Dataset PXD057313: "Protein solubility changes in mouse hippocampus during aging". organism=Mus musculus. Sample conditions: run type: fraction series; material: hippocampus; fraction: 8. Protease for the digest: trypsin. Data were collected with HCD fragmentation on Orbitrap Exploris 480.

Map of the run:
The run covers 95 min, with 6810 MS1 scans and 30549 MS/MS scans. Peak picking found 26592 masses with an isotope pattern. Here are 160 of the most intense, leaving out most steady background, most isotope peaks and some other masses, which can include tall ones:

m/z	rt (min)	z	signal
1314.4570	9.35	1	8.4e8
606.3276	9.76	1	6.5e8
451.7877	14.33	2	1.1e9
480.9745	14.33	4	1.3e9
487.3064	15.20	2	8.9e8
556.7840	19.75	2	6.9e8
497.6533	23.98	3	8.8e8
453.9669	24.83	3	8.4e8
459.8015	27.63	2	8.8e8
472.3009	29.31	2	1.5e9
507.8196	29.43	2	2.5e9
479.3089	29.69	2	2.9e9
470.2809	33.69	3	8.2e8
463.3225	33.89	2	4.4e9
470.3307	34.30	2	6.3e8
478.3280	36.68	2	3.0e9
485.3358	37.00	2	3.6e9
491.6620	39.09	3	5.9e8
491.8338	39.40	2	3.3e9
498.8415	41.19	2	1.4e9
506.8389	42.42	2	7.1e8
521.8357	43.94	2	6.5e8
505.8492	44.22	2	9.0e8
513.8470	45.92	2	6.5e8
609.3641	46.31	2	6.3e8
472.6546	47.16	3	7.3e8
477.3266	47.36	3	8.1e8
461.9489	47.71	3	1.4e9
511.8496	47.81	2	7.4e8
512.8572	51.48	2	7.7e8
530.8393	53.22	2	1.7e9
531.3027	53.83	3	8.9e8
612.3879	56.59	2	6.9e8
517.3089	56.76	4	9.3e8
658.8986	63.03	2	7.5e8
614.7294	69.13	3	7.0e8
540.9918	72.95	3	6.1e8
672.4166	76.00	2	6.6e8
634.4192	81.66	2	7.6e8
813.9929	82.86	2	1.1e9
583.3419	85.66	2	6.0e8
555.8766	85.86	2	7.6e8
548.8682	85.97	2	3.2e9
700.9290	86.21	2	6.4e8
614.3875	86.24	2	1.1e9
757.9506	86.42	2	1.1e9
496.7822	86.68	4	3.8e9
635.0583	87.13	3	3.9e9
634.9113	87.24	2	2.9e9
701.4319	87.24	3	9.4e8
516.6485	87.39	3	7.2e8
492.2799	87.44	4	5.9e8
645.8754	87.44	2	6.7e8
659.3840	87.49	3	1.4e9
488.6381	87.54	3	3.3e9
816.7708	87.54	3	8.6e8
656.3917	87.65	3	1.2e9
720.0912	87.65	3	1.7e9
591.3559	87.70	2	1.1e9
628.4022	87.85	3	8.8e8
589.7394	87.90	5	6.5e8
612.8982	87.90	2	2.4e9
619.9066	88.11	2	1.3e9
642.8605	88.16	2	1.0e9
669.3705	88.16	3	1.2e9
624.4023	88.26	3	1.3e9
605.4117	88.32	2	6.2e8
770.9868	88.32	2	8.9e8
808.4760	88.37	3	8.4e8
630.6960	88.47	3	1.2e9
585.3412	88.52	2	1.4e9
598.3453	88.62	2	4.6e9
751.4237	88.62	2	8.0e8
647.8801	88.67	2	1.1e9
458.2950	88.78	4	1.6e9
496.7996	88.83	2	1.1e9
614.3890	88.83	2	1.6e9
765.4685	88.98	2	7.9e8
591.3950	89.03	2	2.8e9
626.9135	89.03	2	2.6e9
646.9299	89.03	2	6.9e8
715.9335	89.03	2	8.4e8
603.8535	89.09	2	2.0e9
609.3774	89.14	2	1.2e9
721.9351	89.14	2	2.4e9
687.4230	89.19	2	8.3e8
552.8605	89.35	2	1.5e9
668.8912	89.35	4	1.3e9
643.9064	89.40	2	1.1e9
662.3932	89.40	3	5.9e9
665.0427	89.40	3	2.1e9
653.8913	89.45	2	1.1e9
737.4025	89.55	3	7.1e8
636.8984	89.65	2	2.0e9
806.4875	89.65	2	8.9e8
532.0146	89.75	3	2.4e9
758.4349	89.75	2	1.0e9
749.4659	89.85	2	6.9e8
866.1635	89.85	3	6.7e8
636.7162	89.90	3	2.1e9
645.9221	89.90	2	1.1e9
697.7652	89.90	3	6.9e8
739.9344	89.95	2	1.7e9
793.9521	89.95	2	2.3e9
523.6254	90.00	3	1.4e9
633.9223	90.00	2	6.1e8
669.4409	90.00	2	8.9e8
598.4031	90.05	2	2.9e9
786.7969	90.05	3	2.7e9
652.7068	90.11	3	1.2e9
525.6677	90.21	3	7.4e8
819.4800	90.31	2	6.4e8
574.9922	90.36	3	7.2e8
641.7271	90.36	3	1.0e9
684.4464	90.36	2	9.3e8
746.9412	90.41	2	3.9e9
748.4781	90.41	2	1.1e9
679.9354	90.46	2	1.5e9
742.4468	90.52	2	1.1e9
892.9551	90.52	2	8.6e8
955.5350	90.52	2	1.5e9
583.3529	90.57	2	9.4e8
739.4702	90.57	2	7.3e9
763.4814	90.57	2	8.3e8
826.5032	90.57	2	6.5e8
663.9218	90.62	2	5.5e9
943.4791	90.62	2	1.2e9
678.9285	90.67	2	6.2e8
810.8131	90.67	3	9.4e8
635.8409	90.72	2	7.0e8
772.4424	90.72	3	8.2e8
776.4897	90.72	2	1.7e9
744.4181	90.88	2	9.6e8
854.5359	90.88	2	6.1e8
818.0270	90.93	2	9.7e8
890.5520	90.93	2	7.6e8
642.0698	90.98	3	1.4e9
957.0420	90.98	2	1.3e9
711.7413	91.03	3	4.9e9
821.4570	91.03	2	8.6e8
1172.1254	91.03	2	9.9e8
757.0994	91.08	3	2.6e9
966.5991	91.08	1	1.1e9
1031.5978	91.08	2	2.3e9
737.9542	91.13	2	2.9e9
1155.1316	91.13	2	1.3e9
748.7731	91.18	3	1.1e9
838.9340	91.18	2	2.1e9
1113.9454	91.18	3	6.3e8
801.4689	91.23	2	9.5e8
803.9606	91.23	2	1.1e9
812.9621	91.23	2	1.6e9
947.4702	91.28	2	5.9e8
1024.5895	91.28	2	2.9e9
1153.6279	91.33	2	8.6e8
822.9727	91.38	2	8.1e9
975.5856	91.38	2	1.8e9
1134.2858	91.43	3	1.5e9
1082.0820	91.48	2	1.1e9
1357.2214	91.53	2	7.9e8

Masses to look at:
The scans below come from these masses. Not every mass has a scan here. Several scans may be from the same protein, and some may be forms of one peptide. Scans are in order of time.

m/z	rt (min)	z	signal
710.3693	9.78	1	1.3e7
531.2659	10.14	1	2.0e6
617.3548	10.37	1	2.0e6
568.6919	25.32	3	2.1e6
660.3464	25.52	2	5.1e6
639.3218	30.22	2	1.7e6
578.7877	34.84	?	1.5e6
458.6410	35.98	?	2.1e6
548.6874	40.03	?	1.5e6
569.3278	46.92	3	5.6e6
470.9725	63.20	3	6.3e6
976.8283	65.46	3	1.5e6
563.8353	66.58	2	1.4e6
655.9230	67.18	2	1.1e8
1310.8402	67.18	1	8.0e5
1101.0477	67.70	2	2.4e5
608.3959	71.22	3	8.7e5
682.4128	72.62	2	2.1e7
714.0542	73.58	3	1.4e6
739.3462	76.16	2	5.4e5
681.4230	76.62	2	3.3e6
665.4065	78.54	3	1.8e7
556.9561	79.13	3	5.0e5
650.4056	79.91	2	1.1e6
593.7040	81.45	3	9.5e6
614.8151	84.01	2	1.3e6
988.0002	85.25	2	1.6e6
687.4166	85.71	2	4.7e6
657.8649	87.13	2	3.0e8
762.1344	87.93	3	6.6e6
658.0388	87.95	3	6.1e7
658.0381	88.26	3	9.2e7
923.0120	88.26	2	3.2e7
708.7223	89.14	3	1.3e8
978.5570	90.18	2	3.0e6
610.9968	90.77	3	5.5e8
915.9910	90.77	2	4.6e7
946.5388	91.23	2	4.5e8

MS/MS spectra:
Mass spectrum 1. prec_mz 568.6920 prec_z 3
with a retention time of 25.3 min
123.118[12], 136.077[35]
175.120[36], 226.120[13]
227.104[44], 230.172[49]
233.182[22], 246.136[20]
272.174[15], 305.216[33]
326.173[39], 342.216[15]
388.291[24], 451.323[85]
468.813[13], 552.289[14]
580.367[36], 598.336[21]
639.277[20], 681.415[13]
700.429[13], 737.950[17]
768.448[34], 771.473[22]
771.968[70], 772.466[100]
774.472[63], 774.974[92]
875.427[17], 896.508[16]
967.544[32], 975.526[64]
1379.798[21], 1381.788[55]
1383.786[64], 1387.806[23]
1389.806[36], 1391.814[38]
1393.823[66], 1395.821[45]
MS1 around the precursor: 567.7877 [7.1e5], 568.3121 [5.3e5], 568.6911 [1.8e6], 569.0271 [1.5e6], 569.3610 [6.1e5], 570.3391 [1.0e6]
Hits:
1. (+304.21)-K(+304.21)AQSTEK(+304.21) (0.99)
Protein: Centrosomal protein of 170 kDa (Cep170, Q6A065)
Identified fragments: 451.32 is y1 | 580.37 is y2 | 681.42 is y3 | 768.45 is y4 | 896.51 is y5 | 967.54 is y6 | 468.81 is b3^2 | 305.22 is whole tag

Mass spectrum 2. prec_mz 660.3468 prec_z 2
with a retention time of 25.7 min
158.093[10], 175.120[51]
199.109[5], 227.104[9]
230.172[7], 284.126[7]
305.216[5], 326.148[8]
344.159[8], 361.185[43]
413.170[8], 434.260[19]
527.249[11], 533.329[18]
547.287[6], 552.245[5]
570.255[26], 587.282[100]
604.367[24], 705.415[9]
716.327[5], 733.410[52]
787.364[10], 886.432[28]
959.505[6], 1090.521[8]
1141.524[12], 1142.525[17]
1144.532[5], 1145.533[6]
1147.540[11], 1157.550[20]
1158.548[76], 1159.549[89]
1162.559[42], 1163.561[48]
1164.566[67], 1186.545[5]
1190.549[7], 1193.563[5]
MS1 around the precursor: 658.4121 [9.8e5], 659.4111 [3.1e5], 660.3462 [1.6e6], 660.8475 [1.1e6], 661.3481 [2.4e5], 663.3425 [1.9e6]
Hits:
1. (+304.21)-EVAEPEGER (0.99)
Protein: SWI/SNF complex subunit SMARCC2 (Smarcc2, Q6PDG5)
Identified fragments: 175.12 is y1 | 361.19 is y3 | 587.28 is y5 | 716.33 is y6 | 787.36 is y7 | 886.43 is y8 | 434.26 is b1 | 533.33 is b2 | 604.37 is b3 | 733.41 is b4 | 959.51 is b6 | 158.09 is y1-NH3 | 344.16 is y3-NH3 | 570.26 is y5-NH3 | 705.42 is a4 | 199.11 is int. EP-CO | 227.10 is int. EP | 284.13 is int. PEG | 413.17 is int. EPEG | 305.22 is whole tag

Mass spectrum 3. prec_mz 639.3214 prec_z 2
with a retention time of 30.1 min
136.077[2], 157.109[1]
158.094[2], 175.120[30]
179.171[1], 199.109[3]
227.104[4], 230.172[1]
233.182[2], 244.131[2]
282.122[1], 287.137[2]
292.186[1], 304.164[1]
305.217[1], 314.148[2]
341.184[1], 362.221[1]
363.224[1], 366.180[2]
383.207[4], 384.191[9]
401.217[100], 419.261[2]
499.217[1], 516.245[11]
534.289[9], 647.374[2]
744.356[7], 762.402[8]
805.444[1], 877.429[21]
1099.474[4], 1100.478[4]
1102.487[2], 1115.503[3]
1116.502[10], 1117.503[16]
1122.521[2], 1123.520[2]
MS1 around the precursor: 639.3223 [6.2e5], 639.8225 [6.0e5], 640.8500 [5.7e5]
Hits:
1. (+304.21)-NDLDDPER (0.99)
Protein: Splicing factor 3B subunit 3 (Sf3b3, Q921M3)
Identified fragments: 175.12 is y1 | 304.16 is y2 | 401.22 is y3 | 516.25 is y4 | 744.36 is y6 | 419.26 is b1 | 534.29 is b2 | 647.37 is b3 | 762.40 is b4 | 877.43 is b5 | 157.11 is y1-H2O | 158.09 is y1-NH3 | 287.14 is y2-NH3 | 383.21 is y3-H2O | 384.19 is y3-NH3 | 499.22 is y4-NH3 | 199.11 is int. PE-CO | 227.10 is int. PE | 305.22 is whole tag

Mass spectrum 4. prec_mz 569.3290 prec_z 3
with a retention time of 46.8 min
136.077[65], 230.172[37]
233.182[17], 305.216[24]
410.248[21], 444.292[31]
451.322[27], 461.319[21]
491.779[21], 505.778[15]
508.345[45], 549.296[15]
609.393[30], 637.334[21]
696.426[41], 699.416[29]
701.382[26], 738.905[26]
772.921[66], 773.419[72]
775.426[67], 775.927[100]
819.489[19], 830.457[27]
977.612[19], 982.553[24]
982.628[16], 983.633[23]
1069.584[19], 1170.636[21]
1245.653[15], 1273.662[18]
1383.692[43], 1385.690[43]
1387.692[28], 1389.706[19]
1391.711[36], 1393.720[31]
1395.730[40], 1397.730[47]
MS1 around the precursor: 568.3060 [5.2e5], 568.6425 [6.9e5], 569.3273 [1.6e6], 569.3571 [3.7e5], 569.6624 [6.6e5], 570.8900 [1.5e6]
Hits:
1. (+304.21)-RPASMYSTGK(+304.21) (0.99)
Protein: Tripartite motif-containing protein 2 (Trim2, Q9ESN6)
Identified fragments: 451.32 is y1 | 508.35 is y2 | 609.39 is y3 | 696.43 is y4 | 1245.65 is y9 | 461.32 is b1 | 505.78 is b6^2 | 549.30 is b7^2 | 699.42 is b4-NH3 | 830.46 is b5-NH3 | 136.08 is imm. Y | 305.22 is whole tag

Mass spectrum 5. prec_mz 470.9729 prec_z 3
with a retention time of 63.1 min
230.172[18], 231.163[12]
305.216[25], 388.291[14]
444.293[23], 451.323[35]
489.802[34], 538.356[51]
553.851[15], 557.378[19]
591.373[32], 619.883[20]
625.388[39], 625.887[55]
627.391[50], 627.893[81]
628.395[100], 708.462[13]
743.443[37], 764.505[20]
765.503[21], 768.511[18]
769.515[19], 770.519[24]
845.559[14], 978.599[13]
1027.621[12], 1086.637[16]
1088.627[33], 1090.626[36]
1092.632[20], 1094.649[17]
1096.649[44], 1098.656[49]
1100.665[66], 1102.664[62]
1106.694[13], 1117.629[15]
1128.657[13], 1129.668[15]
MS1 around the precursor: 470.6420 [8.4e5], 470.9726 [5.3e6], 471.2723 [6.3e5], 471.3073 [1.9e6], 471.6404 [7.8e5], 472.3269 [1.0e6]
Hits:
1. (+304.21)-RLEGLSK(+304.21) (0.90)
Protein: Ceramide synthase 6 (Cers6, Q8C172)
Identified fragments: 451.32 is y1 | 538.36 is y2 | 708.46 is y4 | 231.16 is b1^2 | 557.38 is b2-NH3 | 743.44 is b4-NH3 | 305.22 is whole tag

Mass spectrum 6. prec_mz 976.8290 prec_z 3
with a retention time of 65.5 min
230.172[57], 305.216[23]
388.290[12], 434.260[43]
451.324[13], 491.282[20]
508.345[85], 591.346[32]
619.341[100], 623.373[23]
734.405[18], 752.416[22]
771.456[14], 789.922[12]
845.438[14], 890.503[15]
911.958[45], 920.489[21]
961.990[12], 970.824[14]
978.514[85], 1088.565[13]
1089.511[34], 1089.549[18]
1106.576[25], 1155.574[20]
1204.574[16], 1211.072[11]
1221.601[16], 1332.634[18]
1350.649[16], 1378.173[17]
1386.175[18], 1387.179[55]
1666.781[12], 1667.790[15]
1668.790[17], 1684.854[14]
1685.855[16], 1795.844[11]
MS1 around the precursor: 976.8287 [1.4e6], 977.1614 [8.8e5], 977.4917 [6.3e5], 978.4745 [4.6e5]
Hits:
1. (+304.21)-EGQPEEDGK(+304.21)EDQPEEDGK(+304.21) (0.99)
Protein: High mobility group nucleosome-binding domain-containing protein 5 (Hmgn5, Q9JL35)
Identified fragments: 451.32 is y1 | 508.35 is y2 | 623.37 is y3 | 752.42 is y4 | 978.51 is y6 | 1106.58 is y7 | 1221.60 is y8 | 1350.65 is y9 | 920.49 is y11^2 | 1155.57 is y15^2 | 434.26 is b1 | 491.28 is b2 | 619.34 is b3 | 845.44 is b5 | 1089.51 is b7 | 789.92 is b9^2 | 911.96 is b11^2 | 1211.07 is b16^2 | 734.41 is y4-H2O | 1088.57 is y7-H2O | 1089.55 is y7-NH3 | 1204.57 is y8-NH3 | 1332.63 is y9-H2O | 591.35 is a3 | 970.82 is parent-H2O^3 | 305.22 is whole tag

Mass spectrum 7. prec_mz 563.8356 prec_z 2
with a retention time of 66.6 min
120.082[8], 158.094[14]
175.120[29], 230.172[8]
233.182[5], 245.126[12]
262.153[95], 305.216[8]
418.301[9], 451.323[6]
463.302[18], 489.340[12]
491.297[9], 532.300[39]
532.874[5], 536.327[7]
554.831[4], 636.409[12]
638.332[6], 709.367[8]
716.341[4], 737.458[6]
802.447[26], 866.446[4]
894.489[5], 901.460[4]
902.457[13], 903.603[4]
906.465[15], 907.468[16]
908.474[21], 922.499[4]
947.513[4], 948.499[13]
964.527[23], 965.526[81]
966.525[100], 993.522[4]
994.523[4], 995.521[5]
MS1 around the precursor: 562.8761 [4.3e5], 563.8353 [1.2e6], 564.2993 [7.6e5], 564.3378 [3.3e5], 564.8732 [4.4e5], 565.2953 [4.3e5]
Hits:
1. (+304.21)-LAFTQSR (0.99)
Protein: Laminin subunit alpha-4 (Lama4, P97927)
Identified fragments: 175.12 is y1 | 262.15 is y2 | 638.33 is y5 | 709.37 is y6 | 418.30 is b1 | 489.34 is b2 | 636.41 is b3 | 737.46 is b4 | 158.09 is y1-NH3 | 245.13 is y2-NH3 | 554.83 is parent-H2O^2 | 120.08 is imm. F | 305.22 is whole tag

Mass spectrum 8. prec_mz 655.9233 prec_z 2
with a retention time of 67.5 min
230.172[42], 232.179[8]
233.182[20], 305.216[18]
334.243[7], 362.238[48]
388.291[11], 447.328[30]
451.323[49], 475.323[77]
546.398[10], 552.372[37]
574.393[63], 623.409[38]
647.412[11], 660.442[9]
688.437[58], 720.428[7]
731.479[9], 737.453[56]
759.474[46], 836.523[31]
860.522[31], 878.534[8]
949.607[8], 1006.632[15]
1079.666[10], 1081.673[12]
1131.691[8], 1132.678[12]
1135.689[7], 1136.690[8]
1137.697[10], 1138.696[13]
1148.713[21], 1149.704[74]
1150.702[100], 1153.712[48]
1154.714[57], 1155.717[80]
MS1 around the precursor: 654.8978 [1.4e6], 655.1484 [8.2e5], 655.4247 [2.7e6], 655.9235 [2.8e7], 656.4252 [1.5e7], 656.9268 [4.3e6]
Hits:
1. (+304.21)-GIVNATK(+304.21) (0.99)
Protein: NADH dehydrogenase [ubiquinone] 1 alpha subcomplex subunit 9, mitochondrial (Ndufa9, Q9DC69)
Identified fragments: 451.32 is y1 | 552.37 is y2 | 623.41 is y3 | 737.45 is y4 | 836.52 is y5 | 949.61 is y6 | 362.24 is b1 | 475.32 is b2 | 574.39 is b3 | 688.44 is b4 | 759.47 is b5 | 860.52 is b6 | 720.43 is y4-NH3 | 334.24 is a1 | 447.33 is a2 | 546.40 is a3 | 660.44 is a4 | 731.48 is a5 | 647.41 is parent-NH3^2 | 305.22 is whole tag

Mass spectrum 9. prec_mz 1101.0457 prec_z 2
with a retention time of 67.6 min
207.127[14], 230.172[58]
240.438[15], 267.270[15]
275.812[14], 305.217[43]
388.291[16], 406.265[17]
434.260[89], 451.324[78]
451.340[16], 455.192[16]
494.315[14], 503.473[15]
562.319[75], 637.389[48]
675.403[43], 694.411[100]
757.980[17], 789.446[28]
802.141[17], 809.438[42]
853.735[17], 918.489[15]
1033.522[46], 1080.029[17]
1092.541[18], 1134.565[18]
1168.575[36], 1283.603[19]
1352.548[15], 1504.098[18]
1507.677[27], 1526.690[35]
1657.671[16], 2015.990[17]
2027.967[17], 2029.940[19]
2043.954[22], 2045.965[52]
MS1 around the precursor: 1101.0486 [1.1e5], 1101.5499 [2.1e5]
Hits:
1. (+304.21)-EQINEDTEEDGGEK(+304.21) (0.99)
Protein: High mobility group nucleosome-binding domain-containing protein 5 (Hmgn5, Q9JL35)
Identified fragments: 451.32 is y1 | 637.39 is y3 | 694.41 is y4 | 809.44 is y5 | 1168.58 is y8 | 1283.60 is y9 | 1526.69 is y11 | 434.26 is b1 | 562.32 is b2 | 675.40 is b3 | 789.45 is b4 | 918.49 is b5 | 1033.52 is b6 | 1134.57 is b7 | 1507.68 is b10 | 406.27 is a1 | 1092.54 is parent-NH3^2 | 305.22 is whole tag

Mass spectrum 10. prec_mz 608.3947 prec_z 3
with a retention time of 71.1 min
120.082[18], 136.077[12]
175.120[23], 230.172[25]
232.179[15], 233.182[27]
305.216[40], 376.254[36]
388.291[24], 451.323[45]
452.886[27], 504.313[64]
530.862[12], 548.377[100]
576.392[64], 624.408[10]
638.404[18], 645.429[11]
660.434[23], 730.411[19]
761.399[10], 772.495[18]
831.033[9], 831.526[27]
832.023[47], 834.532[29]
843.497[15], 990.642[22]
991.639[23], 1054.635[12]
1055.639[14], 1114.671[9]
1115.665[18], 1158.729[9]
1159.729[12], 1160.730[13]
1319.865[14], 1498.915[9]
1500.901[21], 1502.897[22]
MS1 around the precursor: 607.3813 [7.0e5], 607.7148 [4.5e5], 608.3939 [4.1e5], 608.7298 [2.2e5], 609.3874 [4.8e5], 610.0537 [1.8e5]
Hits:
1. (+304.21)-AQPELK(+304.21)PK(+304.21) (0.99)
Protein: Protein FAM193A (Fam193a, Q8CGI1)
Identified fragments: 451.32 is y1 | 548.38 is y2 | 1319.87 is y6 | 660.43 is y6^2 | 376.25 is b1 | 504.31 is b2 | 730.41 is b4 | 843.50 is b5 | 638.40 is b6^2 | 772.50 is int. PELK(+304.21) | 305.22 is whole tag

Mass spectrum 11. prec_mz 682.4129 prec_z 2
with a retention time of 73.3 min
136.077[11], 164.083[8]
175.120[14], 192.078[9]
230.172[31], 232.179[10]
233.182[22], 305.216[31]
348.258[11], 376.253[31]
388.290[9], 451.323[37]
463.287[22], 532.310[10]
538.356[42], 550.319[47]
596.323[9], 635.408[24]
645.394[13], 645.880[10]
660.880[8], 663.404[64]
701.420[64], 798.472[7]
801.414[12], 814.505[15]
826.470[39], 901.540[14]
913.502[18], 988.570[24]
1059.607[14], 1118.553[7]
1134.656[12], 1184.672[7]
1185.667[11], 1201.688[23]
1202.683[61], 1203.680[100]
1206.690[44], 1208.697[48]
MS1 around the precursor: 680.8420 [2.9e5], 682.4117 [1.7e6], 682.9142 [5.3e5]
Hits:
1. (+304.21)-ASSIYSK(+304.21) (0.99)
Protein: RAS guanyl-releasing protein 1 (Rasgrp1, Q9Z1S3)
Identified fragments: 451.32 is y1 | 538.36 is y2 | 701.42 is y3 | 814.51 is y4 | 901.54 is y5 | 988.57 is y6 | 376.25 is b1 | 463.29 is b2 | 550.32 is b3 | 663.40 is b4 | 826.47 is b5 | 913.50 is b6 | 532.31 is b3-H2O | 645.39 is b4-H2O | 348.26 is a1 | 635.41 is a4 | 798.47 is a5 | 136.08 is imm. Y | 305.22 is whole tag

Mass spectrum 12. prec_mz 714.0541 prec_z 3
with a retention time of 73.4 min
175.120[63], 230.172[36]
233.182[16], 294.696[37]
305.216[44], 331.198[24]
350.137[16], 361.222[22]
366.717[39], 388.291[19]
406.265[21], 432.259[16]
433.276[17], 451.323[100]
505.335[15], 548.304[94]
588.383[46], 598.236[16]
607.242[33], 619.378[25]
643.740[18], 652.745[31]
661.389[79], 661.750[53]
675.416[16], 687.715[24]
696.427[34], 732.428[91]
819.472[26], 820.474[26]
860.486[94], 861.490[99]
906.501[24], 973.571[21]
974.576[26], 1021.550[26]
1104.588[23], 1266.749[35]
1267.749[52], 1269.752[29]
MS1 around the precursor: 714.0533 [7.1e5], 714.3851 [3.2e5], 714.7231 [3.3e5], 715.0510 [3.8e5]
Hits:
1. (+304.21)-QDLAQLM(+15.99)NSSGSHK(+304.21) (0.95)
Protein: COP9 signalosome complex subunit 4 (Cops4, O88544)
Identified fragments: 451.32 is y1 | 588.38 is y2 | 294.70 is y2^2 | 675.42 is y3 | 819.47 is y5 | 906.50 is y6 | 433.28 is b1 | 548.30 is b2 | 661.39 is b3 | 732.43 is b4 | 860.49 is b5 | 973.57 is b6 | 305.22 is whole tag | 820.47 is y5 isotope | 861.49 is b5 isotope | 974.58 is b6 isotope

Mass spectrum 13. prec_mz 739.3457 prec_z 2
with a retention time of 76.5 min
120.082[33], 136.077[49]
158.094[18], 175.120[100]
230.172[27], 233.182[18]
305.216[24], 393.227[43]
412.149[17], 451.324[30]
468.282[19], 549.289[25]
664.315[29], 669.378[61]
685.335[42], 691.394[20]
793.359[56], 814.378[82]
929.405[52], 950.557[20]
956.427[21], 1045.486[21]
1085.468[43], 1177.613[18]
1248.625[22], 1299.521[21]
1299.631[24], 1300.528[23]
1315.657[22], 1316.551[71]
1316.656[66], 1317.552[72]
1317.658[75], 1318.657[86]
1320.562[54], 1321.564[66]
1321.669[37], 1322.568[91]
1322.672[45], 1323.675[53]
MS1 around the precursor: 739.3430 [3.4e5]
Hits:
1. (+304.21)-EDDEYEAFR (0.99)
Protein: SURP and G-patch domain-containing protein 1 (Sugp1, Q8CH02)
Identified fragments: 175.12 is y1 | 393.23 is y3 | 685.34 is y5 | 814.38 is y6 | 929.41 is y7 | 549.29 is b2 | 664.32 is b3 | 793.36 is b4 | 956.43 is b5 | 1085.47 is b6 | 158.09 is y1-NH3 | 120.08 is imm. F | 136.08 is imm. Y | 305.22 is whole tag

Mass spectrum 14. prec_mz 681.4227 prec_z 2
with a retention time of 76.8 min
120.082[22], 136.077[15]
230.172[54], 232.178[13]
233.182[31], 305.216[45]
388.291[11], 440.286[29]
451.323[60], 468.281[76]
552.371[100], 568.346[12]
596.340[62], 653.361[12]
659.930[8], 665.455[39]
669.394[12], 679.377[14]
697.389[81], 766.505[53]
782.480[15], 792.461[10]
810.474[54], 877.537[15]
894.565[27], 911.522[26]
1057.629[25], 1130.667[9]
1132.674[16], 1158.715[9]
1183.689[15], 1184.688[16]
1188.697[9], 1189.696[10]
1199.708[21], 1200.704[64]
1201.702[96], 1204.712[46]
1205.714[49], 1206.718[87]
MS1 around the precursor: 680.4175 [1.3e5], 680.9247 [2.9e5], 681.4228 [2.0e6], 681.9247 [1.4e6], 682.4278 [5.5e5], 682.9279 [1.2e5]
Hits:
1. (+304.21)-SGFTITK(+304.21) (0.90)
Protein: Nucleoside diphosphate kinase homolog 7 (Nme7, Q9QXL8)
Identified fragments: 451.32 is y1 | 552.37 is y2 | 665.46 is y3 | 766.51 is y4 | 596.34 is b3 | 697.39 is b4 | 810.47 is b5 | 911.52 is b6 | 679.38 is b4-H2O | 792.46 is b5-H2O | 568.35 is a3 | 669.39 is a4 | 782.48 is a5 | 120.08 is imm. F | 305.22 is whole tag

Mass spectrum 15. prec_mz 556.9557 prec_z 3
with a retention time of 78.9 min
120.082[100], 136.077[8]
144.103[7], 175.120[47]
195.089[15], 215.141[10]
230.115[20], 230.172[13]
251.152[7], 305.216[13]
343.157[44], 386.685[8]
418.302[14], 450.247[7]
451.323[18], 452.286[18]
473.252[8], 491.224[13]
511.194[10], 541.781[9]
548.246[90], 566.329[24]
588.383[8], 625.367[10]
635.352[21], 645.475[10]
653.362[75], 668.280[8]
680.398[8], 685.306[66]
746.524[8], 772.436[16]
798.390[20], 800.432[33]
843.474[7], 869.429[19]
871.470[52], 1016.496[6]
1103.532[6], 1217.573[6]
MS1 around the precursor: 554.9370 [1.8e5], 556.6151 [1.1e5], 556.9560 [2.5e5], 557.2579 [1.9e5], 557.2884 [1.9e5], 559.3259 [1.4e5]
Hits:
1. (+304.21)-FNSFAIHGSNDR (0.99)
Protein: UPF0462 protein C4orf33 homolog (D3Ertd751e, Q8BGN2)
Identified fragments: 175.12 is y1 | 491.22 is y4 | 548.25 is y5 | 685.31 is y6 | 343.16 is y6^2 | 798.39 is y7 | 869.43 is y8 | 1016.50 is y9 | 1103.53 is y10 | 1217.57 is y11 | 452.29 is b1 | 566.33 is b2 | 653.36 is b3 | 800.43 is b4 | 871.47 is b5 | 668.28 is y6-NH3 | 635.35 is b3-H2O | 625.37 is a3 | 772.44 is a4 | 843.47 is a5 | 195.09 is int. HG | 251.15 is int. IH | 120.08 is imm. F | 305.22 is whole tag

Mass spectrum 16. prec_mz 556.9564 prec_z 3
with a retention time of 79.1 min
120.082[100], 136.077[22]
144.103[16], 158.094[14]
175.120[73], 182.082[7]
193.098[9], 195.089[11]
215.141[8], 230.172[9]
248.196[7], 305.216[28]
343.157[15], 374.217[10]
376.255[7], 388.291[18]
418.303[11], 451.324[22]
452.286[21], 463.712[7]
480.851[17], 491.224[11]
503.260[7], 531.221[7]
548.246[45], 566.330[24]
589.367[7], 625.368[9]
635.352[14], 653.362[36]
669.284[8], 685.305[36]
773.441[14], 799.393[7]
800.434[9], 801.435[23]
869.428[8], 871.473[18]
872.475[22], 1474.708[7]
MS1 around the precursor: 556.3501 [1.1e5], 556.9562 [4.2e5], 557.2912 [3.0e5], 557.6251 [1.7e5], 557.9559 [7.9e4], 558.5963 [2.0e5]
Same precursor as scan 15 and at about the same time. Recurring here: that scan's b4, b5, y1, y4, y5, y6, y6^2 and y8.
Hits:
1. (+304.21)-FNSFAIHGSNDR (0.99)
Protein: UPF0462 protein C4orf33 homolog (D3Ertd751e, Q8BGN2)
Identified fragments: 175.12 is y1 | 491.22 is y4 | 548.25 is y5 | 685.31 is y6 | 343.16 is y6^2 | 869.43 is y8 | 452.29 is b1 | 566.33 is b2 | 653.36 is b3 | 800.43 is b4 | 871.47 is b5 | 158.09 is y1-NH3 | 531.22 is y5-NH3 | 635.35 is b3-H2O | 625.37 is a3 | 195.09 is int. HG | 120.08 is imm. F | 305.22 is whole tag

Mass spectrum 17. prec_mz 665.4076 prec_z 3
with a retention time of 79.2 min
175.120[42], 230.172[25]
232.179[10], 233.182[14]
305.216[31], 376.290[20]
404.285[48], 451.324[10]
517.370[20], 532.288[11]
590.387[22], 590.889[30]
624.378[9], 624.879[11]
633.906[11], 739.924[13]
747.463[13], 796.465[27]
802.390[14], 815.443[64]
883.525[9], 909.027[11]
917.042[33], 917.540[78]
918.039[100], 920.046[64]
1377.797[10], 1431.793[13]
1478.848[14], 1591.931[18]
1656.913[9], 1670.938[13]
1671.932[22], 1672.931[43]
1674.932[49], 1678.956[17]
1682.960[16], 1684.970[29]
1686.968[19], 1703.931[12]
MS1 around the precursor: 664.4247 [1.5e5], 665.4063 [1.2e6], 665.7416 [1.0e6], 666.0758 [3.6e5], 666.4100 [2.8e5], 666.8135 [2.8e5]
Hits:
1. (+304.21)-VITEK(+304.21)PSVQTQR (0.99)
Protein: A-kinase anchor protein 5 (Akap5, D3YVF0)
Identified fragments: 175.12 is y1 | 532.29 is y4 | 815.44 is y7 | 624.38 is y8^2 | 404.29 is b1 | 517.37 is b2 | 747.46 is b4 | 590.39 is b5^2 | 376.29 is a1 | 305.22 is whole tag | 590.89 is b5^2 isotope | 624.88 is y8^2 isotope

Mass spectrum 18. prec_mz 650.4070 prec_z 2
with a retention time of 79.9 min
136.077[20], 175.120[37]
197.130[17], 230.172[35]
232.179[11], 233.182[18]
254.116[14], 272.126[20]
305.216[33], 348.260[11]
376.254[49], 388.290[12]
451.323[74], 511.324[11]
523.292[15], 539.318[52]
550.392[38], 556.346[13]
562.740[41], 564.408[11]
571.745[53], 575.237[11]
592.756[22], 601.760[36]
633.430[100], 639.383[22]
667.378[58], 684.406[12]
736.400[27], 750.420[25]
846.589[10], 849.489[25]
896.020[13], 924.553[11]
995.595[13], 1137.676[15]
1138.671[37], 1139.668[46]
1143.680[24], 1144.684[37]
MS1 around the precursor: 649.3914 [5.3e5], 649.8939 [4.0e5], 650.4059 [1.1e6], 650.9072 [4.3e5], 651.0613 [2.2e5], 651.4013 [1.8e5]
Hits:
1. (+304.21)-SMAGVVK(+304.21) (0.90)
Protein: Charged multivesicular body protein 1B1 (Chmp1b1, Q99LU0) (or a close relative)
Identified fragments: 451.32 is y1 | 550.39 is y2 | 523.29 is b2 | 750.42 is b5 | 849.49 is b6 | 305.22 is whole tag

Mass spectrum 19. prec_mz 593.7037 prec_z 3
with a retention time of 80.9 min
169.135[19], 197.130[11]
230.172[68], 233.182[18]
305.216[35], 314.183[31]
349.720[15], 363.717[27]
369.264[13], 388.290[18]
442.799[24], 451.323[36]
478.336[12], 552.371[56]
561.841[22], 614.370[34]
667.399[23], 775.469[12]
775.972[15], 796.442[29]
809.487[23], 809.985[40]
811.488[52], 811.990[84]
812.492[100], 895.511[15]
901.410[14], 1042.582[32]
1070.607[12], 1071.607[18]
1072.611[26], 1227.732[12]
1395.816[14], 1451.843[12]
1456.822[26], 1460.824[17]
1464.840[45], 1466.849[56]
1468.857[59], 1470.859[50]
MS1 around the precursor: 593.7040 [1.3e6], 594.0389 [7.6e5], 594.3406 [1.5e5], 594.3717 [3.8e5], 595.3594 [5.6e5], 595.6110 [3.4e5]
Hits:
1. (+304.21)-K(+304.21)FVEDTK(+304.21) (0.99)
Protein: Carbonyl reductase [NADPH] 1 (Cbr1, P48758) (or a close relative)
Identified fragments: 451.32 is y1 | 552.37 is y2 | 667.40 is y3 | 796.44 is y4 | 895.51 is y5 | 1042.58 is y6 | 369.26 is b1^2 | 442.80 is b2^2 | 1227.73 is b5 | 614.37 is b5^2 | 305.22 is whole tag

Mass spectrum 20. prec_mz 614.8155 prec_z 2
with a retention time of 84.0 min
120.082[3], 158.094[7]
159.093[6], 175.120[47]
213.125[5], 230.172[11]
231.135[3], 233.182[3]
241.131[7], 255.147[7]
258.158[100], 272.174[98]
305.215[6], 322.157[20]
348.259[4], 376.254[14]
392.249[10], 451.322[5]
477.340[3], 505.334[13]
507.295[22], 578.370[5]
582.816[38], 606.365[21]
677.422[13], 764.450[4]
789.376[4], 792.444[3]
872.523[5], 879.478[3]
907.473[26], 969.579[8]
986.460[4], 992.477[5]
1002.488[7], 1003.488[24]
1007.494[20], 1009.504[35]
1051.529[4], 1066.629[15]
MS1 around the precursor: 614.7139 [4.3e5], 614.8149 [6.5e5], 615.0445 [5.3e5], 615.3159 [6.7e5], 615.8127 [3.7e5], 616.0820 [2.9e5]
Hits:
1. (+304.21)-AMVWDM(+15.99)R (0.99)
Protein: Guanine nucleotide-binding protein subunit beta-5 (Gnb5, P62881)
Identified fragments: 175.12 is y1 | 322.16 is y2 | 376.25 is b1 | 507.30 is b2 | 606.37 is b3 | 792.44 is b4 | 907.47 is b5 | 158.09 is y1-NH3 | 258.16 is y2-CH4SO | 789.38 is y6-CH4SO | 348.26 is a1 | 578.37 is a3 | 764.45 is a4 | 879.48 is a5 | 582.82 is parent-CH4SO^2 | 159.09 is imm. W | 305.22 is whole tag

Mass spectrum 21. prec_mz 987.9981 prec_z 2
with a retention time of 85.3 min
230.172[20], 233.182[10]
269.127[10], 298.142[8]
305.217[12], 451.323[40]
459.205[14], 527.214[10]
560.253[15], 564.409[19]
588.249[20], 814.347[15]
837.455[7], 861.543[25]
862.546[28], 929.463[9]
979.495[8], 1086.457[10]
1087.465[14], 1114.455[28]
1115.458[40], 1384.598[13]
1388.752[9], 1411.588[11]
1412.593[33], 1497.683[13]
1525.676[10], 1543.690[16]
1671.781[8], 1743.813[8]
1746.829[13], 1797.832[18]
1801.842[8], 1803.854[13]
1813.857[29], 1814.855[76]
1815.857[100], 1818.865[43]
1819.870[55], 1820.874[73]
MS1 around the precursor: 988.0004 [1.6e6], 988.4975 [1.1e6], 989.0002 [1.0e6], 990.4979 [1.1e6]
Hits:
1. (+42.01)-MEREPENGEPAEIK(+304.21) (0.90)
Protein: Spartin (Spart, Q8R1X6)
Identified fragments: 451.32 is y1 | 564.41 is y2 | 861.54 is y5 | 459.21 is b3 | 588.25 is b4 | 814.35 is b6 | 1114.46 is b9 | 1411.59 is b12 | 560.25 is a4 | 1086.46 is a9 | 305.22 is whole tag

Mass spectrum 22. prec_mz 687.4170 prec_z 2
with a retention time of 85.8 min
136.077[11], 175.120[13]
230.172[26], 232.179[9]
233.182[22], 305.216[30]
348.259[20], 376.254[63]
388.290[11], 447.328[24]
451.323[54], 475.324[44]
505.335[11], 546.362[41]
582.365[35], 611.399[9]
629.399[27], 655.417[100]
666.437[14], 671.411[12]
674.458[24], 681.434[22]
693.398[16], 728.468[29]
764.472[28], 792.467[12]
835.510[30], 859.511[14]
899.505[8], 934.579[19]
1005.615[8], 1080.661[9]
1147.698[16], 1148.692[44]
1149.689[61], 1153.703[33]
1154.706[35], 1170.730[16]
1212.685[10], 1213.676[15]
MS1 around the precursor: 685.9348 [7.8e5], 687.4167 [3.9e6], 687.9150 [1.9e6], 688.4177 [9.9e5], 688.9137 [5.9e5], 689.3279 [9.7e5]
Hits:
1. (+304.21)-AVAM(+15.99)VMK(+304.21) (0.99)
Protein: PEX5-related protein (Pex5l, F8SLQ1)
Identified fragments: 451.32 is y1 | 582.37 is y2 | 681.43 is y3 | 899.51 is y5 | 376.25 is b1 | 475.32 is b2 | 546.36 is b3 | 693.40 is b4 | 792.47 is b5 | 835.51 is y5-CH4SO | 934.58 is y6-CH4SO | 629.40 is b4-CH4SO | 728.47 is b5-CH4SO | 859.51 is b6-CH4SO | 348.26 is a1 | 447.33 is a2 | 764.47 is a5 | 655.42 is parent-CH4SO^2 | 305.22 is whole tag

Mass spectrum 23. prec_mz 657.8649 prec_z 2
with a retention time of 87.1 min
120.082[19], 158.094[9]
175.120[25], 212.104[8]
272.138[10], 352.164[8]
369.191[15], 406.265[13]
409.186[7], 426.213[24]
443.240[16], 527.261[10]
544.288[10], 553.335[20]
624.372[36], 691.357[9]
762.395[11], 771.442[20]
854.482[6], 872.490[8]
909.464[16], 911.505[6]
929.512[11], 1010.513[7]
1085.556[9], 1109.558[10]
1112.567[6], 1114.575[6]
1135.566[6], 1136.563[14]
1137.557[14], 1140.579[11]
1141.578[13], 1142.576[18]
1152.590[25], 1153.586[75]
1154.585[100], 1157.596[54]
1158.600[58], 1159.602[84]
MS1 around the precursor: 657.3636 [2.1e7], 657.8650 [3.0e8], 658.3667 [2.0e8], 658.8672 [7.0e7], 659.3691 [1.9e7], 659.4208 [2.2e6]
Hits:
1. (+304.21)-TFAFTGPNR (0.99)
Protein: NADH dehydrogenase [ubiquinone] 1 alpha subcomplex subunit 9, mitochondrial (Ndufa9, Q9DC69)
Identified fragments: 175.12 is y1 | 443.24 is y4 | 544.29 is y5 | 691.36 is y6 | 762.40 is y7 | 909.46 is y8 | 406.27 is b1 | 553.34 is b2 | 624.37 is b3 | 771.44 is b4 | 872.49 is b5 | 929.51 is b6 | 158.09 is y1-NH3 | 272.14 is y2-NH3 | 369.19 is y3-NH3 | 426.21 is y4-NH3 | 527.26 is y5-NH3 | 854.48 is b5-H2O | 911.51 is b6-H2O | 120.08 is imm. F

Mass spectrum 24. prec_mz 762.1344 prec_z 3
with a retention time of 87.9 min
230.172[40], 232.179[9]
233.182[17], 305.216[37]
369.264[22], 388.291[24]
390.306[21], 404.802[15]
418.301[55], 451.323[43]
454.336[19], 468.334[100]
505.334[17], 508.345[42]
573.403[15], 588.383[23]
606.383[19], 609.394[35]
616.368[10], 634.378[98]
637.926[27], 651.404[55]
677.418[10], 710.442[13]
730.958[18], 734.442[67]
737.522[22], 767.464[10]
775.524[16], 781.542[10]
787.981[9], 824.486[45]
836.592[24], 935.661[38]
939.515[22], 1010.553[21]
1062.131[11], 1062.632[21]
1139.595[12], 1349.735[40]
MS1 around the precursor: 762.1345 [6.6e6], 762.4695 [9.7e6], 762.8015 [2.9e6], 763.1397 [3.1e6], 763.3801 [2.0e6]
Hits:
1. (+304.21)-K(+304.21)VVPLEADGGTTGK(+304.21) (0.99)
Protein: Protein ELYS (Ahctf1, Q8CJF7)
Identified fragments: 451.32 is y1 | 508.35 is y2 | 609.39 is y3 | 710.44 is y4 | 767.46 is y5 | 824.49 is y6 | 939.52 is y7 | 1010.55 is y8 | 1139.60 is y9 | 1349.74 is y11 | 737.52 is b1 | 369.26 is b1^2 | 836.59 is b2 | 935.66 is b3 | 468.33 is b3^2 | 573.40 is b5^2 | 637.93 is b6^2 | 730.96 is b8^2 | 787.98 is b10^2 | 305.22 is whole tag

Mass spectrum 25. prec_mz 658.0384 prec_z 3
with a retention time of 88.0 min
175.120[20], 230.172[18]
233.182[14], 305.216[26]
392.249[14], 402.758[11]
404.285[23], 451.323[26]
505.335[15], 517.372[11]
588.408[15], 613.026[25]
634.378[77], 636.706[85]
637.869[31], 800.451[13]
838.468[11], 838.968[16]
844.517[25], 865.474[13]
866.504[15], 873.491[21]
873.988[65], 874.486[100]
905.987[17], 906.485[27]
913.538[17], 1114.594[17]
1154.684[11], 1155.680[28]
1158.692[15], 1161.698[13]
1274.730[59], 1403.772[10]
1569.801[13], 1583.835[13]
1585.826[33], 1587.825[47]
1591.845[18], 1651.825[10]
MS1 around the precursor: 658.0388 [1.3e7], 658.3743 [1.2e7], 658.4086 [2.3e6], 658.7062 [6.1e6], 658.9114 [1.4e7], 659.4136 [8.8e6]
Hits:
1. (+304.21)-SLEPLMEM(+15.99)NK(+304.21)R (0.55)
2. (+304.21)-SLEPLM(+15.99)EMNK(+304.21)R (0.35)
These differ only in where the modification sits.
Protein: Disks large homolog 2 (Dlg2, Q91XM9)
Identified fragments, assuming the first: 175.12 is y1 | 392.25 is b1 | 505.34 is b2 | 634.38 is b3 | 844.52 is b5 | 1274.73 is y8-CH4SO | 1403.77 is y9-CH4SO | 636.71 is parent-CH4SO^3 | 305.22 is whole tag

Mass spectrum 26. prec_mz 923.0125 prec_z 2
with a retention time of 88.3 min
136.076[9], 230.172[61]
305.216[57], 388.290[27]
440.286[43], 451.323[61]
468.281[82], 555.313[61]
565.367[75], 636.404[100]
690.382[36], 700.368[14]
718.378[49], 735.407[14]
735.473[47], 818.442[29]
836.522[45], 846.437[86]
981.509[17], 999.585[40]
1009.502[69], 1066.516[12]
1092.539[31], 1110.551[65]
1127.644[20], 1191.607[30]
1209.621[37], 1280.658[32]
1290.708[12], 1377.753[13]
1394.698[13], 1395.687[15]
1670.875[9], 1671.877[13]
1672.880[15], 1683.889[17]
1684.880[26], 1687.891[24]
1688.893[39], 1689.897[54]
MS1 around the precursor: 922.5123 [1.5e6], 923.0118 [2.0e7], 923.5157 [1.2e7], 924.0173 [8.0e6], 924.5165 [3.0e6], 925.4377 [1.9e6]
Hits:
1. (+304.21)-YSYQYTVANK(+304.21) (0.99)
Protein: Endoplasmic reticulum-Golgi intermediate compartment protein 1 (Ergic1, Q9DC16)
Identified fragments: 451.32 is y1 | 565.37 is y2 | 636.40 is y3 | 735.47 is y4 | 836.52 is y5 | 999.59 is y6 | 1127.64 is y7 | 1290.71 is y8 | 1377.75 is y9 | 468.28 is b1 | 555.31 is b2 | 718.38 is b3 | 846.44 is b4 | 1009.50 is b5 | 1110.55 is b6 | 1209.62 is b7 | 1280.66 is b8 | 1394.70 is b9 | 700.37 is b3-H2O | 1092.54 is b6-H2O | 1191.61 is b7-H2O | 440.29 is a1 | 690.38 is a3 | 818.44 is a4 | 981.51 is a5 | 136.08 is imm. Y | 305.22 is whole tag

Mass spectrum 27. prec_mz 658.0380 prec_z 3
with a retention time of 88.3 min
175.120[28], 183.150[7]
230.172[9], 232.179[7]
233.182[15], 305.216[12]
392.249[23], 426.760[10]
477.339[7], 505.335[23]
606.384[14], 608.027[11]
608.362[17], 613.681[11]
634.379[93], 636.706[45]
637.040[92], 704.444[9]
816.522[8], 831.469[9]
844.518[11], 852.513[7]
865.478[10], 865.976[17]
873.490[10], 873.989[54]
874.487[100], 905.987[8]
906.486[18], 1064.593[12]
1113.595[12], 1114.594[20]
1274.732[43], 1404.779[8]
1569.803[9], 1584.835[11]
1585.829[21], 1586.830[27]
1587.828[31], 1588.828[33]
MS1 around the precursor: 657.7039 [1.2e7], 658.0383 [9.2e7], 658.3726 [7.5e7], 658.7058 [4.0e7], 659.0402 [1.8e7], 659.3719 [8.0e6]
Hits:
1. (+304.21)-SLEPLM(+15.99)EMNK(+304.21)R (0.99)
Protein: Disks large homolog 2 (Dlg2, Q91XM9)
Identified fragments: 175.12 is y1 | 852.51 is y4 | 426.76 is y4^2 | 392.25 is b1 | 505.34 is b2 | 634.38 is b3 | 844.52 is b5 | 704.44 is y3-NH3 | 1064.59 is y6-CH4SO | 1274.73 is y8-CH4SO | 477.34 is a2 | 606.38 is a3 | 816.52 is a5 | 636.71 is parent-CH4SO^3 | 305.22 is whole tag | 637.04 is parent-CH4SO^3 isotope

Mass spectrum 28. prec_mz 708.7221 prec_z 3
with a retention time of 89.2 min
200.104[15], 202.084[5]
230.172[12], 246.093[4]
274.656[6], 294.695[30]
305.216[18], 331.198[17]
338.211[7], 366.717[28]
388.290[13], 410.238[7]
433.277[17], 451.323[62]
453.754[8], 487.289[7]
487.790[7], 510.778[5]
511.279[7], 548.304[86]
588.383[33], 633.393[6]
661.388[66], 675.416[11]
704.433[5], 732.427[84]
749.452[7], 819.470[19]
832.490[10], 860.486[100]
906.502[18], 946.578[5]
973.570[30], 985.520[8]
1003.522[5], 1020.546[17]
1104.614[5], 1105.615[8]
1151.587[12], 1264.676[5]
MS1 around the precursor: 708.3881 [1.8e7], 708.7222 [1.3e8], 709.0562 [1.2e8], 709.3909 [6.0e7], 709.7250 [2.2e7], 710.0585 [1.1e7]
Compared with scan 12, the neutral mass is about 16.00 Da lighter. Recurring here: scan 12's b5, b6, y1, y2, y2^2, y3, y5 and y6.
Hits:
1. (+304.21)-QDLAQLMNSSGSHK(+304.21) (0.98)
Protein: COP9 signalosome complex subunit 4 (Cops4, O88544)
Identified fragments: 451.32 is y1 | 588.38 is y2 | 294.70 is y2^2 | 675.42 is y3 | 338.21 is y3^2 | 819.47 is y5 | 410.24 is y5^2 | 906.50 is y6 | 453.75 is y6^2 | 1020.55 is y7 | 510.78 is y7^2 | 1151.59 is y8 | 1264.68 is y9 | 433.28 is b1 | 548.30 is b2 | 661.39 is b3 | 732.43 is b4 | 860.49 is b5 | 973.57 is b6 | 1104.61 is b7 | 1003.52 is y7-NH3 | 633.39 is a3 | 704.43 is a4 | 832.49 is a5 | 200.10 is int. AQ | 202.08 is int. NS | 246.09 is int. MN | 305.22 is whole tag

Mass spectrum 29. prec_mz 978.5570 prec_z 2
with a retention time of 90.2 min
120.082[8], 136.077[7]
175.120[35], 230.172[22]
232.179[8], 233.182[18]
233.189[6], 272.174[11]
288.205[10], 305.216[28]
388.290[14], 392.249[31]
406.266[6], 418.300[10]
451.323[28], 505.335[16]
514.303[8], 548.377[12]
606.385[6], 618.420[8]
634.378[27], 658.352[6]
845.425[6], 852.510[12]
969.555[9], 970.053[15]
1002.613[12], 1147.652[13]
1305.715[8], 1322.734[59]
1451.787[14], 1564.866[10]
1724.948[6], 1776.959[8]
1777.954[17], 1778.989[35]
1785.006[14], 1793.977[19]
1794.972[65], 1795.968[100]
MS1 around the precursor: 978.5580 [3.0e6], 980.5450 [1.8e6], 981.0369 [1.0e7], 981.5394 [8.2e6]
Compared with scan 27, the neutral mass is about 15.99 Da lighter. The peaks in common include that scan's b1, b2, b3, y1 and y4.
Hits:
1. (+304.21)-SLEPLMEMNK(+304.21)R (0.99)
Protein: Disks large homolog 2 (Dlg2, Q91XM9)
Identified fragments: 175.12 is y1 | 852.51 is y4 | 1322.73 is y8 | 1451.79 is y9 | 1564.87 is y10 | 392.25 is b1 | 505.34 is b2 | 634.38 is b3 | 1305.72 is y8-NH3 | 606.39 is a3 | 969.56 is parent-H2O^2 | 305.22 is whole tag | 970.05 is parent-H2O^2 isotope

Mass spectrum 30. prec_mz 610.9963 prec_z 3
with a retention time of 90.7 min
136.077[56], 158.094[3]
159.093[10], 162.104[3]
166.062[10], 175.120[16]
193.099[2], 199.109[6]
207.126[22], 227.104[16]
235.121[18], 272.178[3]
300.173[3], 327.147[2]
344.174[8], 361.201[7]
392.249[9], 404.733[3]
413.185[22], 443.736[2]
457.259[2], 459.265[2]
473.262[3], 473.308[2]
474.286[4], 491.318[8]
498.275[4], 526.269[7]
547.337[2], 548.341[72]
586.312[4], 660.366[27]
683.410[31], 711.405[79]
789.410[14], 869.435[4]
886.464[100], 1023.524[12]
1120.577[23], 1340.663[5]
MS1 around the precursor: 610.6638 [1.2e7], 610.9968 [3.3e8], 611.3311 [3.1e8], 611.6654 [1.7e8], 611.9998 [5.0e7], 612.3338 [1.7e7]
Hits:
1. (+304.21)-SVGYPHPEWIWR (0.99)
Protein: Neuroplastin (Nptn, P97300)
Identified fragments: 175.12 is y1 | 361.20 is y2 | 474.29 is y3 | 660.37 is y4 | 789.41 is y5 | 886.46 is y6 | 443.74 is y6^2 | 1023.52 is y7 | 1120.58 is y8 | 1340.66 is y10 | 392.25 is b1 | 491.32 is b2 | 548.34 is b3 | 711.41 is b4 | 473.26 is b6^2 | 586.31 is b8^2 | 158.09 is y1-NH3 | 344.17 is y2-NH3 | 457.26 is y3-NH3 | 869.44 is y6-NH3 | 473.31 is b2-H2O | 683.41 is a4 | 199.11 is int. PE-CO | 207.13 is int. PH-CO | 227.10 is int. PE | 235.12 is int. PH | 272.18 is int. WI-CO | 300.17 is int. WI | 413.19 is int. PEW | 526.27 is int. PEWI | 136.08 is imm. Y | 159.09 is imm. W

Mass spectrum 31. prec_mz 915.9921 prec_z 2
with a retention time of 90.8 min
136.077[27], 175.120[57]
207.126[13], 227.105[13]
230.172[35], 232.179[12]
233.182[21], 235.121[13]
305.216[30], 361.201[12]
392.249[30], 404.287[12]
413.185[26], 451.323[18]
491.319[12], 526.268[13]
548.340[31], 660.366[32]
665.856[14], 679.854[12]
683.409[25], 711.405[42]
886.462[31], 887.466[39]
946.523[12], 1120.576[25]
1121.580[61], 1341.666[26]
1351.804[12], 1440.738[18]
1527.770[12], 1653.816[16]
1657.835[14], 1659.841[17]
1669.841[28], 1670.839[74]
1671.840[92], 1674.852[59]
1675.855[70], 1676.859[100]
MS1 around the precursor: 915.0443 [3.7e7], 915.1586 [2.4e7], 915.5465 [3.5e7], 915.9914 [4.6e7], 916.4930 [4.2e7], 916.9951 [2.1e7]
Same neutral mass as scan 30, in a different charge state and at about the same time. The peaks in common include that scan's b2, b3, b4, y1, y2, y4, y6 and y8.
Hits:
1. (+304.21)-SVGYPHPEWIWR (0.99)
Protein: Neuroplastin (Nptn, P97300)
Identified fragments: 175.12 is y1 | 361.20 is y2 | 660.37 is y4 | 886.46 is y6 | 1120.58 is y8 | 392.25 is b1 | 491.32 is b2 | 548.34 is b3 | 711.41 is b4 | 683.41 is a4 | 413.19 is int. PEW | 526.27 is int. PEWI | 136.08 is imm. Y | 305.22 is whole tag

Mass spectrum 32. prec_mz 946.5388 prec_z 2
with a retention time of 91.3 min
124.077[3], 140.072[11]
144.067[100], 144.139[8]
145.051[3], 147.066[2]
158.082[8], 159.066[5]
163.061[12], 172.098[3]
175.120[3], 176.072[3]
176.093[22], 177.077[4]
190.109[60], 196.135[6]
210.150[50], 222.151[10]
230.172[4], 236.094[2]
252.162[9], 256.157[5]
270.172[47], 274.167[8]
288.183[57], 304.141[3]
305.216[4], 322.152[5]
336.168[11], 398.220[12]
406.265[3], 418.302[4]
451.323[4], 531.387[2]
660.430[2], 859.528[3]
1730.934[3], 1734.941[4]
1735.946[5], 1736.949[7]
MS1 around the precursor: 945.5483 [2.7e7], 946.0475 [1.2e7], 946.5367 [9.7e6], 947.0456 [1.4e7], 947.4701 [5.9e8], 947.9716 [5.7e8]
Hits:
1. (+304.21)-TIGVSNFNPLQIER (0.60)
Protein: Aldo-keto reductase family 1 member B1 (Akr1b1, P45376), if the peptide is right
Identified fragments: 175.12 is y1 | 406.27 is b1 | 305.22 is whole tag

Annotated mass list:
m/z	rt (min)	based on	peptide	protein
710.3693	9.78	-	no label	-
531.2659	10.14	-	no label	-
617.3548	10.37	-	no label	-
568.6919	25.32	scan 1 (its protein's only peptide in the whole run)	(+304.21)-K(+304.21)AQSTEK(+304.21)	Cep170 (rests on one peptide)
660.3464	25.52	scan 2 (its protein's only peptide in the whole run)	(+304.21)-EVAEPEGER	Smarcc2 (rests on one peptide)
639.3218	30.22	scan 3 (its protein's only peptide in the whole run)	(+304.21)-NDLDDPER	Sf3b3 (rests on one peptide)
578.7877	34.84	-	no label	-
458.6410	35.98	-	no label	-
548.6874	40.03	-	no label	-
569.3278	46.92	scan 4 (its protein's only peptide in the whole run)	(+304.21)-RPASMYSTGK(+304.21)	Trim2 (rests on one peptide)
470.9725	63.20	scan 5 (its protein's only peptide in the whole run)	(+304.21)-RLEGLSK(+304.21)	Cers6 (rests on one peptide)
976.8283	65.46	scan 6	(+304.21)-EGQPEEDGK(+304.21)EDQPEEDGK(+304.21)	Hmgn5
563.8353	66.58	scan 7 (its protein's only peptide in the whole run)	(+304.21)-LAFTQSR	Lama4 (rests on one peptide)
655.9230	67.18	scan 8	(+304.21)-GIVNATK(+304.21)	Ndufa9
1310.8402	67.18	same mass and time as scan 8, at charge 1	(+304.21)-GIVNATK(+304.21)	Ndufa9
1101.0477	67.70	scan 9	(+304.21)-EQINEDTEEDGGEK(+304.21)	Hmgn5
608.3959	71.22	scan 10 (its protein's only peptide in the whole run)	(+304.21)-AQPELK(+304.21)PK(+304.21)	Fam193a (rests on one peptide)
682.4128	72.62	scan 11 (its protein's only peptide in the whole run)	(+304.21)-ASSIYSK(+304.21)	Rasgrp1 (rests on one peptide)
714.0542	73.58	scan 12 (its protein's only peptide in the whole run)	(+304.21)-QDLAQLM(+15.99)NSSGSHK(+304.21)	Cops4 (rests on one peptide)
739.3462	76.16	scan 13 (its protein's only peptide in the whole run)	(+304.21)-EDDEYEAFR	Sugp1 (rests on one peptide)
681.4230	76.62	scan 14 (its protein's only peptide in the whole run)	(+304.21)-SGFTITK(+304.21)	Nme7 (rests on one peptide)
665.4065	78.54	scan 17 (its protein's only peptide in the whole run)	(+304.21)-VITEK(+304.21)PSVQTQR	Akap5 (rests on one peptide)
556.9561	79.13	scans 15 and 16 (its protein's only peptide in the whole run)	(+304.21)-FNSFAIHGSNDR	D3Ertd751e (rests on one peptide)
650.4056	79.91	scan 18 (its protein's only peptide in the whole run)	(+304.21)-SMAGVVK(+304.21)	Chmp1b1 (or a close relative) (rests on one peptide)
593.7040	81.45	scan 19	(+304.21)-K(+304.21)FVEDTK(+304.21)	Cbr1 (or a close relative)
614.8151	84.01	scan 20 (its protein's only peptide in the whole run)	(+304.21)-AMVWDM(+15.99)R	Gnb5 (rests on one peptide)
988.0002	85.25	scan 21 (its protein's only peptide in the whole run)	(+42.01)-MEREPENGEPAEIK(+304.21)	Spart (rests on one peptide)
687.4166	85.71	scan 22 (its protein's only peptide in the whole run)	(+304.21)-AVAM(+15.99)VMK(+304.21)	Pex5l (rests on one peptide)
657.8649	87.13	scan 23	(+304.21)-TFAFTGPNR	Ndufa9
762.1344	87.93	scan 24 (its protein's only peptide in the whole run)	(+304.21)-K(+304.21)VVPLEADGGTTGK(+304.21)	Ahctf1 (rests on one peptide)
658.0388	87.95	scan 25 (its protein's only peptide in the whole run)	(+304.21)-SLEPLMEM(+15.99)NK(+304.21)R (site uncertain)	Dlg2 (rests on one peptide)
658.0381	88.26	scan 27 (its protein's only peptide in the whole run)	(+304.21)-SLEPLM(+15.99)EMNK(+304.21)R	Dlg2 (rests on one peptide)
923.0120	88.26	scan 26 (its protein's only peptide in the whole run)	(+304.21)-YSYQYTVANK(+304.21)	Ergic1 (rests on one peptide)
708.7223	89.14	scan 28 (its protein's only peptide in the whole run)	(+304.21)-QDLAQLMNSSGSHK(+304.21)	Cops4 (rests on one peptide)
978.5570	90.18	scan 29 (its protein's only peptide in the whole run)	(+304.21)-SLEPLMEMNK(+304.21)R	Dlg2 (rests on one peptide)
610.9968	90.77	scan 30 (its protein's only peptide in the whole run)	(+304.21)-SVGYPHPEWIWR	Nptn (rests on one peptide)
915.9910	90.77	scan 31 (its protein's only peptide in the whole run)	(+304.21)-SVGYPHPEWIWR	Nptn (rests on one peptide)
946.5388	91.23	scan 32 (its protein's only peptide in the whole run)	(+304.21)-TIGVSNFNPLQIER (uncertain)	Akr1b1, if the peptide is right (rests on one peptide)

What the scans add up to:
- Scans 6 and 9: 2 peptides of High mobility group nucleosome-binding domain-containing protein 5 (Hmgn5, Q9JL35). These scans cover residues 99-112 and 309-326 of its 406 residues.
- Scans 8 and 23: 2 peptides of NADH dehydrogenase [ubiquinone] 1 alpha subcomplex subunit 9, mitochondrial (Ndufa9, Q9DC69). These scans cover residues 248-254 and 262-270 of its 377 residues.